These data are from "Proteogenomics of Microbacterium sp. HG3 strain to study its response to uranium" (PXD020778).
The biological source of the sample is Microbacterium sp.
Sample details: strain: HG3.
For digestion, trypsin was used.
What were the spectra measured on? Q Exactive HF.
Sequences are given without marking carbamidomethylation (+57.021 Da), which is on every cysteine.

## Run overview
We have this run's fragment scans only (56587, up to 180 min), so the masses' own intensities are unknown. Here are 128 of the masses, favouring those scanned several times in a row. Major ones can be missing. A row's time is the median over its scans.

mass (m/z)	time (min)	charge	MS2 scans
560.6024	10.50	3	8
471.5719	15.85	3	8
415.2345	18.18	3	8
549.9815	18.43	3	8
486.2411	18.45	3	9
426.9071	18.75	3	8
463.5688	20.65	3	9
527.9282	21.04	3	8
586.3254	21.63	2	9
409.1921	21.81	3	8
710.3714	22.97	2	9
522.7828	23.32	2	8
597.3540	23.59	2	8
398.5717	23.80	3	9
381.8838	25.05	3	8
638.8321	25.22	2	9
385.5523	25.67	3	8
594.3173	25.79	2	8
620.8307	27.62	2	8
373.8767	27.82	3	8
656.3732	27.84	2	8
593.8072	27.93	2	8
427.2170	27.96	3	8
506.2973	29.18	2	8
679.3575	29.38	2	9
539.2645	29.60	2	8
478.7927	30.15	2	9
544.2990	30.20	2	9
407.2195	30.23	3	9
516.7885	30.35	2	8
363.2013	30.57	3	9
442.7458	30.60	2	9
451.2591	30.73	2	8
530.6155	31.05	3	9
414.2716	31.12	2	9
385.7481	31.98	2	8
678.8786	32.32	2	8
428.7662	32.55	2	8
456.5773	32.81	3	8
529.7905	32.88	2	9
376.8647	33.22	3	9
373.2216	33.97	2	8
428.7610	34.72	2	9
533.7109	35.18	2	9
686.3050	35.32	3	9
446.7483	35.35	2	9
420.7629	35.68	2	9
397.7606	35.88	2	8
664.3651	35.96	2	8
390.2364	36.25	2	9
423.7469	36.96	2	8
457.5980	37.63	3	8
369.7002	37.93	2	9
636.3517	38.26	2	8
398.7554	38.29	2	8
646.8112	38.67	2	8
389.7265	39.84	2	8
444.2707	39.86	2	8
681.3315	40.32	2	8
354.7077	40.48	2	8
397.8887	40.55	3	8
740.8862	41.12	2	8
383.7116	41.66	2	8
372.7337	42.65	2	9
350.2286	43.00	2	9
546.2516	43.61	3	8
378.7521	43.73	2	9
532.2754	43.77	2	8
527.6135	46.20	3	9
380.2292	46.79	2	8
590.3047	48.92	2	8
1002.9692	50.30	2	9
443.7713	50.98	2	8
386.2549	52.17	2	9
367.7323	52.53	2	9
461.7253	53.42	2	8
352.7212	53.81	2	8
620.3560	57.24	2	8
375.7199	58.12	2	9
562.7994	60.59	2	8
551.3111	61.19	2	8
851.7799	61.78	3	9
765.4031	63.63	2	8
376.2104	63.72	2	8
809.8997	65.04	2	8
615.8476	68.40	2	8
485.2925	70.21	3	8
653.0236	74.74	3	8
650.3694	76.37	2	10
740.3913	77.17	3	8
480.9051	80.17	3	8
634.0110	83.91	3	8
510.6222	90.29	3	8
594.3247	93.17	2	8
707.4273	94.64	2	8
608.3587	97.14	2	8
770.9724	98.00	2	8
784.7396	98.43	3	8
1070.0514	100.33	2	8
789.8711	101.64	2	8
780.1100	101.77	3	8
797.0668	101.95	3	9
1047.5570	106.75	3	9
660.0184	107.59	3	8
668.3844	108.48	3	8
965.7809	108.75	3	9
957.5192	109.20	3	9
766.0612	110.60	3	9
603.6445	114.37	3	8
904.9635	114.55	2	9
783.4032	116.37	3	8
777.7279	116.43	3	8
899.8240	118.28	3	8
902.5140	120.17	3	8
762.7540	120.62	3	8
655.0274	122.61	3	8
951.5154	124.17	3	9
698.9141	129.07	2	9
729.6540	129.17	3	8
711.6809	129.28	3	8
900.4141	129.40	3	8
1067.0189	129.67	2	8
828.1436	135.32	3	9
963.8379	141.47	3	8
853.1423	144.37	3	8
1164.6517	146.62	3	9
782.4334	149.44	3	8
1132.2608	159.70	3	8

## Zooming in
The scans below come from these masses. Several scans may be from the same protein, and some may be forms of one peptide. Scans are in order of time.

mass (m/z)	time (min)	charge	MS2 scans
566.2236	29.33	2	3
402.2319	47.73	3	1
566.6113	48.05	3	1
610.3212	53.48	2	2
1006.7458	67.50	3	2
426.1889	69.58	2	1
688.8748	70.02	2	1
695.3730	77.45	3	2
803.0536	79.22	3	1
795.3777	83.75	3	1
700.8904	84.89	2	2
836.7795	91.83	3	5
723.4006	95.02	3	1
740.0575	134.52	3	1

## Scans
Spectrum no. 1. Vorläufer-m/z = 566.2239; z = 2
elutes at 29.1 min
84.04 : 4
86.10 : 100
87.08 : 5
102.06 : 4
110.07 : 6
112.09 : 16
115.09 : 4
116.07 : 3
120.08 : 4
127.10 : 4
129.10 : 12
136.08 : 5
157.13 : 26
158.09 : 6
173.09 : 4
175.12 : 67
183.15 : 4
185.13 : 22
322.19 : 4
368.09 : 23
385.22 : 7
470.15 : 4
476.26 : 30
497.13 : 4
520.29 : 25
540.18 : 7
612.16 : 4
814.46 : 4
Candidate: not identified

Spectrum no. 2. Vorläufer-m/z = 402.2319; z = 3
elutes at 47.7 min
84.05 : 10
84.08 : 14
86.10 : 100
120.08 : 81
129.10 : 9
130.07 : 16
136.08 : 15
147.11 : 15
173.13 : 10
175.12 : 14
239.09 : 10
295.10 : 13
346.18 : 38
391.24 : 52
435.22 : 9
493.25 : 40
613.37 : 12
Candidate: RILETVFGGGR
Assignment confidence: 0.90
Next best: n/a
Matched peaks: imm(E-H2O) = 84.05, imm(L/I) = 86.10, imm(F) = 120.08, y1 = 175.12, y4 = 346.18, y5 = 493.25, b5 = 613.37

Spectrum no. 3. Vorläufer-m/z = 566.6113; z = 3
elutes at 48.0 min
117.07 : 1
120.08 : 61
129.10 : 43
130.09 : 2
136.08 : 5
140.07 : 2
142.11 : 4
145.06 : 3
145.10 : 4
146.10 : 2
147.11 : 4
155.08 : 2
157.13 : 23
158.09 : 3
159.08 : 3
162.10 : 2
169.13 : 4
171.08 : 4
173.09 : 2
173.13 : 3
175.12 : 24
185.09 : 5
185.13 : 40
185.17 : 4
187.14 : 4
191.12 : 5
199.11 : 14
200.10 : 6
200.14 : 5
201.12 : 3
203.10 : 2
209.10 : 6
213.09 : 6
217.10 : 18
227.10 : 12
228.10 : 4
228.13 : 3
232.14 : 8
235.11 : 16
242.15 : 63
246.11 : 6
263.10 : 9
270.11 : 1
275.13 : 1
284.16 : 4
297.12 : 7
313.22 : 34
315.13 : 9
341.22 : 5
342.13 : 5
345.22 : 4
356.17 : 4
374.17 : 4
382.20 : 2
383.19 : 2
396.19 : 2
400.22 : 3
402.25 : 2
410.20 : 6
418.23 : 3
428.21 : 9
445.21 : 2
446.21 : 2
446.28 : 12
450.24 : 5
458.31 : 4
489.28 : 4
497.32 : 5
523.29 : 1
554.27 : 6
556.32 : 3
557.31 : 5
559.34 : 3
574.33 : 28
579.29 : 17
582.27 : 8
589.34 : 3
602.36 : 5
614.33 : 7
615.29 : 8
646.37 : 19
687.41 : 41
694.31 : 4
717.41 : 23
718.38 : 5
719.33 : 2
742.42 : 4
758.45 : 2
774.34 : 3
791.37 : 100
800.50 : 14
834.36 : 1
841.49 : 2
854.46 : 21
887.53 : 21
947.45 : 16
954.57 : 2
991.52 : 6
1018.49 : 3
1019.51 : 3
Candidate: FDPEFAHHAGMAVIR
Assignment confidence: 0.99
Next best: n/a
Matched peaks: imm(F) = 120.08, y1-NH3 = 158.09, y1 = 175.12, a2 = 235.11, b2 = 263.10, internal DPE = 342.13, internal FAH = 356.17, internal PEF = 374.17, y4 = 458.31, internal PEFAH = 582.27, y5 = 589.34, y6 = 646.37, y7 = 717.41, internal PEFAHH = 719.33, y8 = 854.46, y9 = 991.52
Likely interfering peptide: ATEETLVLVKPDGVAR [z=3] - b2 = 173.09, y3 = 345.22, y4 = 402.25, y6 = 614.33, y7 = 742.42, y8 = 841.49, y9 = 954.57

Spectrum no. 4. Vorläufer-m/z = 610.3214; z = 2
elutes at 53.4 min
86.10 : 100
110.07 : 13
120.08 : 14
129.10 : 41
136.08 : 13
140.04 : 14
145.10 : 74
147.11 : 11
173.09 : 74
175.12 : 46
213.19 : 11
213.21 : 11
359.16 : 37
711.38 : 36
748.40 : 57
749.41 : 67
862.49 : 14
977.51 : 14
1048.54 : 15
Candidate: TAADIPELYAR
Assignment confidence: 0.90
Next best: n/a
Matched peaks: imm(L/I) = 86.10, imm(Y) = 136.08, a2 = 145.10, b2 = 173.09, y1 = 175.12, b4 = 359.16, y6 = 748.40

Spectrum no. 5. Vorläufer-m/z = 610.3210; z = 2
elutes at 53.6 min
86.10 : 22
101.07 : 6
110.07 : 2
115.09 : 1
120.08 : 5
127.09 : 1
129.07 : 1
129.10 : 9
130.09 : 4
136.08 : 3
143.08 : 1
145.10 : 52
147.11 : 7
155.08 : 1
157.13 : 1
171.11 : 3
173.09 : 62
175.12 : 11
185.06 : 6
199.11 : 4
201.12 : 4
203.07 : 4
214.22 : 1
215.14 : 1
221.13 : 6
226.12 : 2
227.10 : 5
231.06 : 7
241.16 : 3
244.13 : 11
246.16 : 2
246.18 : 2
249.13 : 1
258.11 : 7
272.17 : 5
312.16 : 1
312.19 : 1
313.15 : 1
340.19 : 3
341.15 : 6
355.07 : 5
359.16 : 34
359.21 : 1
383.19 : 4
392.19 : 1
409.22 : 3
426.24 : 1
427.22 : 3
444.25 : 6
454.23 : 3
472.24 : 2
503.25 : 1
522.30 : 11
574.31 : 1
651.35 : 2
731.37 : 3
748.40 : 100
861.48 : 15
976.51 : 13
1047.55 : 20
The same precursor as scan 4 and at about the same time. The peaks in common include that scan's b2, b4, y1 and y6.
Candidate: TAADIPELYAR
Assignment confidence: 0.99
Next best: n/a
Matched peaks: imm(L/I) = 86.10, internal AA-CO = 115.09, imm(Y) = 136.08, internal AA = 143.08, a2 = 145.10, b2-H2O = 155.08, b2 = 173.09, y1 = 175.12, internal PE-CO = 199.11, b3-H2O = 226.12, internal PE = 227.10, b3 = 244.13, y2 = 246.16, internal AAD = 258.11, internal IPE = 340.19, b4-H2O = 341.15, b4 = 359.16, y3-NH3 = 392.19, y3 = 409.22, a5 = 444.25, b5-H2O = 454.23, b5 = 472.24, internal PELY = 503.25, y4 = 522.30, y5 = 651.35, y6-NH3 = 731.37, y6 = 748.40, y7 = 861.48, y8 = 976.51, y9 = 1047.55

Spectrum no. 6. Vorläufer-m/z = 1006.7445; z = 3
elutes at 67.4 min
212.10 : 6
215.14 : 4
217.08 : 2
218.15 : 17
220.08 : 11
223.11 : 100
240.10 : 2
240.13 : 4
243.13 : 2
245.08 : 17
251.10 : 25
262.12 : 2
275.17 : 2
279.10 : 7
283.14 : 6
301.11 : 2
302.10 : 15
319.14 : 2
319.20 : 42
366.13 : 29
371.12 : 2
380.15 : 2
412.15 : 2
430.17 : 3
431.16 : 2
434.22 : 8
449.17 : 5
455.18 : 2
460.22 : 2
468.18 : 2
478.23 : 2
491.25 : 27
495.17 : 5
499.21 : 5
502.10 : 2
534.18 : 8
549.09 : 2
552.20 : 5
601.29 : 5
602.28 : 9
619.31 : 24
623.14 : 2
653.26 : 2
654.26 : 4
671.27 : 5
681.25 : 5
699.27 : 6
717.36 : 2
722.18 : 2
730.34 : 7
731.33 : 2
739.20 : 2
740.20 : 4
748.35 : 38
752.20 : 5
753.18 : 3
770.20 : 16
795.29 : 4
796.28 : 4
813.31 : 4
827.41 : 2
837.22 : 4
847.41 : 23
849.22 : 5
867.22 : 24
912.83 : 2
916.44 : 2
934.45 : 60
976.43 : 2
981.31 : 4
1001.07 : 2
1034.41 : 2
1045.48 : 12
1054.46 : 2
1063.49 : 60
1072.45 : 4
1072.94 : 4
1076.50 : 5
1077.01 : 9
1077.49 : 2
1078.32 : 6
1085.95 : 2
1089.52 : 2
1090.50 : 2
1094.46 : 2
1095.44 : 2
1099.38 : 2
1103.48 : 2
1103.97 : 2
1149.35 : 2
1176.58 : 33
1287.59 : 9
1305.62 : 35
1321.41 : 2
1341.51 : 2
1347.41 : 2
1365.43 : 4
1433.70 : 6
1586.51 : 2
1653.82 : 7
Candidate: unassigned

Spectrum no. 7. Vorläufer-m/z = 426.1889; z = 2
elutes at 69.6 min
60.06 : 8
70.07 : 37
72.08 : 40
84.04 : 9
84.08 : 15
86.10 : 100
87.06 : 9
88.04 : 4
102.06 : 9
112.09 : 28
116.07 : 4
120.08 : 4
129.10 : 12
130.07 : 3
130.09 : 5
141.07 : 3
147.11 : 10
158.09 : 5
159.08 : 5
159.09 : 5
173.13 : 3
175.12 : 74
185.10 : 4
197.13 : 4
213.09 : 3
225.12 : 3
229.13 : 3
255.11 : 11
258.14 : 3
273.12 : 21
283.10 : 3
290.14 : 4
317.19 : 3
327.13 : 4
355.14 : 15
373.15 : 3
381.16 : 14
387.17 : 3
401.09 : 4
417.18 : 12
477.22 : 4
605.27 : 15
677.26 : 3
Candidate: unidentified

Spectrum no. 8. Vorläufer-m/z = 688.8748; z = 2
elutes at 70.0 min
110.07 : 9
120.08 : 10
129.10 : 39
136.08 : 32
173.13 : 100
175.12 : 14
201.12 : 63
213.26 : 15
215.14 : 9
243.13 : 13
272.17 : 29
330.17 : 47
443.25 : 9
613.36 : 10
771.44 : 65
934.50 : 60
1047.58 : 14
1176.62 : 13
Candidate: SIELYGTEVIPR
Assignment confidence: 0.99
Next best: n/a
Matched peaks: imm(Y) = 136.08, a2 = 173.13, y1 = 175.12, b2 = 201.12, internal IE-CO = 215.14, internal IE = 243.13, y2 = 272.17, b3 = 330.17, b4 = 443.25, y5 = 613.36, y7 = 771.44, y8 = 934.50, y9 = 1047.58, y10 = 1176.62

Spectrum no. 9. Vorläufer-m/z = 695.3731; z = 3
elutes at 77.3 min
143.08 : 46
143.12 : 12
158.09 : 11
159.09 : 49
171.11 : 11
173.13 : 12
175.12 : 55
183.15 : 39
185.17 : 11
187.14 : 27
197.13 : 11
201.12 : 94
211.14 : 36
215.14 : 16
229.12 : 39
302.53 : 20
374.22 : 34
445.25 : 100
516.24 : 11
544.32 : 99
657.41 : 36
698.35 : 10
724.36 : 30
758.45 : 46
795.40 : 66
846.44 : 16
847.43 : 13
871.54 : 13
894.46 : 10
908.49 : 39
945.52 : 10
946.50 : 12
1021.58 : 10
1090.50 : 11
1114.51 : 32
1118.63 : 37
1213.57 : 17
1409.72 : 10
Candidate: VEDTAPTRDEVLTLVAAAGR
Assignment confidence: 0.99
Next best: n/a
Matched peaks: internal VA-CO = 143.12, y1-NH3 = 158.09, internal VA = 171.11, y1 = 175.12, internal LT-CO = 187.14, internal LT-H2O = 197.13, a2 = 201.12, internal LT = 215.14, b2 = 229.12, y4 = 374.22, y5 = 445.25, b5 = 516.24, y6 = 544.32, y7 = 657.41, internal PTRDEV = 698.35, y8 = 758.45, b16-NH3++ = 847.43, y9 = 871.54, b19-H2O++ = 946.50, b10 = 1114.51, b11 = 1213.57
Likely interfering peptide: AAEPLLATSVFDR [z=2] - b2 = 143.08, y6 = 724.36, y7 = 795.40, y8 = 908.49, y10 = 1118.63

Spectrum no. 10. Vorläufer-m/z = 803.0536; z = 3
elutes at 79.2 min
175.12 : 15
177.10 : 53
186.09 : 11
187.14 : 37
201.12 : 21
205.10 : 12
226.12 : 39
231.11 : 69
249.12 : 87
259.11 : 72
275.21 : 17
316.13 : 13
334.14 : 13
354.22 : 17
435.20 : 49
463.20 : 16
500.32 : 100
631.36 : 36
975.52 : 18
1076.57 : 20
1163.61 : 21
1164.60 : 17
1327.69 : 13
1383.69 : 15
Candidate: EFGFVTLDDGYSTGSSIMPQKK
Assignment confidence: 0.90
Next best: n/a
Matched peaks: internal FG-CO = 177.10, internal VT = 201.12, internal FG = 205.10, internal PQ = 226.12, a2 = 249.12, b2-H2O = 259.11, y2 = 275.21, b3-H2O = 316.13, b3 = 334.14, internal PQK = 354.22, b4-H2O = 463.20, y4 = 500.32, y5 = 631.36, y9 = 975.52, y10 = 1076.57, y11 = 1163.61, y13 = 1383.69

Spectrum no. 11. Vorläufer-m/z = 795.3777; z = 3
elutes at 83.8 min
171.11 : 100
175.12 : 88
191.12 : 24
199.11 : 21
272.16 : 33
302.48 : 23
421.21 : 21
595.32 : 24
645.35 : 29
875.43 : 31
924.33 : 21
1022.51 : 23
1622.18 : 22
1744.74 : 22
Candidate: GITPTAVAMATDACFTEYGLHR picked at isotope +2
Assignment confidence: 0.90
Next best: n/a
Matched peaks: b2 = 171.11, y1 = 175.12, internal TP = 199.11, b3 = 272.16, y5 = 645.35, y7 = 875.43, y8 = 1022.51

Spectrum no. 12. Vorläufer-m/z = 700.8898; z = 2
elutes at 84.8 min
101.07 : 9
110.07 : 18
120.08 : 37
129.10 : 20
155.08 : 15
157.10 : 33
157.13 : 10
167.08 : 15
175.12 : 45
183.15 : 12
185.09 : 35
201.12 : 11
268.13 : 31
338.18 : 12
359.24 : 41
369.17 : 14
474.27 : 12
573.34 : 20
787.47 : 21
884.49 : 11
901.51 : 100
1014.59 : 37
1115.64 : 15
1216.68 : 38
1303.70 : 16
Candidate: PSTTLNTIVDALR
Assignment confidence: 0.99
Next best: n/a
Matched peaks: a2 = 157.10, b2-H2O = 167.08, y1 = 175.12, b2 = 185.09, b3-H2O = 268.13, y3 = 359.24, b4-H2O = 369.17, y4 = 474.27, y5 = 573.34, y7 = 787.47, y8-NH3 = 884.49, y8 = 901.51, y9 = 1014.59, y10 = 1115.64, y11 = 1216.68, y12 = 1303.70

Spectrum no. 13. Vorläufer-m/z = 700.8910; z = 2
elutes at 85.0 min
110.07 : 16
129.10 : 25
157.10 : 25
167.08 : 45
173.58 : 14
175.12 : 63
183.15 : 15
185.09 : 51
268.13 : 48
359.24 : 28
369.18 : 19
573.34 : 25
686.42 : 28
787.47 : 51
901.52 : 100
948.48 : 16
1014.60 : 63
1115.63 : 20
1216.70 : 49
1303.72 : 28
The same precursor as scan 12 and at about the same time. Recurring here: that scan's y3, y5, y7, y8, y9, y10, y11 and y12.
Candidate: PSTTLNTIVDALR
Assignment confidence: 0.99
Next best: n/a
Matched peaks: a2 = 157.10, b2-H2O = 167.08, y1 = 175.12, b2 = 185.09, b3-H2O = 268.13, y3 = 359.24, b4-H2O = 369.18, y5 = 573.34, y6 = 686.42, y7 = 787.47, y8 = 901.52, y9 = 1014.60, y10 = 1115.63, y11 = 1216.70, y12 = 1303.72

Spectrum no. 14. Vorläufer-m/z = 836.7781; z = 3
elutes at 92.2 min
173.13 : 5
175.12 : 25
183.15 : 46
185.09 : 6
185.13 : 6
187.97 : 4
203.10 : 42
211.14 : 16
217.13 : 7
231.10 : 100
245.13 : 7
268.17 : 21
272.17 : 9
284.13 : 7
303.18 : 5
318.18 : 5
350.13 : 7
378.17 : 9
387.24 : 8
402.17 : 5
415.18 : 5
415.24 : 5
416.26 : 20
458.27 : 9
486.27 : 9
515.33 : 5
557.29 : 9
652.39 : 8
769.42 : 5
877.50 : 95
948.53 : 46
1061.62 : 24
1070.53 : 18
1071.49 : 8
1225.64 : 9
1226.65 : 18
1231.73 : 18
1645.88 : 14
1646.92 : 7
Candidate: TEFPLGFAPTTDGLLAPQHVIQR
Assignment confidence: 0.99
Next best: n/a
Matched peaks: y1 = 175.12, internal PL-CO = 183.15, internal LA = 185.13, a2 = 203.10, internal PL = 211.14, internal FP-CO = 217.13, b2 = 231.10, internal FP = 245.13, internal PLG = 268.17, y2 = 303.18, y5-NH3++ = 318.18, b3 = 378.17, internal PTTD = 415.18, internal FPLG = 415.24, y3 = 416.26, internal PLGFA = 486.27, y4 = 515.33, y5 = 652.39, y7 = 877.50, y8 = 948.53, y9 = 1061.62, y11 = 1231.73, y15 = 1645.88

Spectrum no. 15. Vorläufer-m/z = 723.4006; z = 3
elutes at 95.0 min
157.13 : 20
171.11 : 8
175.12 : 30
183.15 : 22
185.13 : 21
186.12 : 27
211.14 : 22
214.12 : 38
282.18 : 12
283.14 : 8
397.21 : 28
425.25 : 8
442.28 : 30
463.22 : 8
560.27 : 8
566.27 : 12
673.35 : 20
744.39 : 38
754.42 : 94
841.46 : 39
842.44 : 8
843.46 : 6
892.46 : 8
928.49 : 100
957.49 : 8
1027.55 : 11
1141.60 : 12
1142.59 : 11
Candidate: LAPLADYLAVNVSSPNTPGLR
Assignment confidence: 0.90
Next best: n/a
Matched peaks: a2 = 157.13, internal AV = 171.11, y1 = 175.12, internal PL-CO = 183.15, b2 = 185.13, internal VN-CO = 186.12, internal PL = 211.14, internal VN = 214.12, b3 = 282.18, internal PLAD = 397.21, y4-NH3 = 425.25, y4 = 442.28, internal LADY = 463.22, internal PLADY = 560.27, internal PLADYL = 673.35, b7 = 744.39, y7 = 754.42, y8 = 841.46, y9 = 928.49, y10 = 1027.55, y11 = 1141.60

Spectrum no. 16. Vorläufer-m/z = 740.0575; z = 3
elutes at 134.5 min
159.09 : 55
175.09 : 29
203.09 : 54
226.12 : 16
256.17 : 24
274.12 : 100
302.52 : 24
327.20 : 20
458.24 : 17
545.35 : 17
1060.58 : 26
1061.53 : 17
Candidate: MAALAPQGFSLATDVAEWLVK
Assignment confidence: 0.90
Next best: n/a
Matched peaks: imm(W) = 159.09, a2 = 175.09, b2 = 203.09, internal PQ = 226.12, internal AAL = 256.17, b3 = 274.12, internal AALA = 327.20, b5 = 458.24, y4 = 545.35, y9 = 1060.58

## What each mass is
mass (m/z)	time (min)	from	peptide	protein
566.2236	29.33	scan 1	unassigned	-
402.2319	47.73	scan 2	RILETVFGGGR	-
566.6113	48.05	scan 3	FDPEFAHHAGMAVIR	pyrD
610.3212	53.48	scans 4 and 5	TAADIPELYAR	-
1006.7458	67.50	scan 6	unassigned	-
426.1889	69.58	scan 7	unassigned	-
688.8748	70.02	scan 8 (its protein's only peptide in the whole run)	SIELYGTEVIPR	Oxidoreductase (A0A4Y4B859) (rests on one peptide)
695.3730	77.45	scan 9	VEDTAPTRDEVLTLVAAAGR	-
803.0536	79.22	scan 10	EFGFVTLDDGYSTGSSIMPQKK	argH
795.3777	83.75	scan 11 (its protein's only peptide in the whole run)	GITPTAVAMATDACFTEYGLHR picked at isotope +2	N-acetyltransferase GCN5 (A0A4Y4B4T7) (rests on one peptide)
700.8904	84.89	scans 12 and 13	PSTTLNTIVDALR	-
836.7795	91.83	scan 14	TEFPLGFAPTTDGLLAPQHVIQR	-
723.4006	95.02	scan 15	LAPLADYLAVNVSSPNTPGLR	pyrD
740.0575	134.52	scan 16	MAALAPQGFSLATDVAEWLVK	argH

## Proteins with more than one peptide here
- Scans 3 and 15: 2 peptides of Dihydroorotate dehydrogenase (quinone) (pyrD, A0AAD3X5C2, Microbacterium maritypicum). These scans cover residues 13-27 and 168-188 of its 345 residues.
- Scans 10 and 16: 2 peptides of Argininosuccinate lyase (argH, A0AAD3X464, Microbacterium maritypicum). These scans cover residues 274-295 and 367-387 of its 476 residues.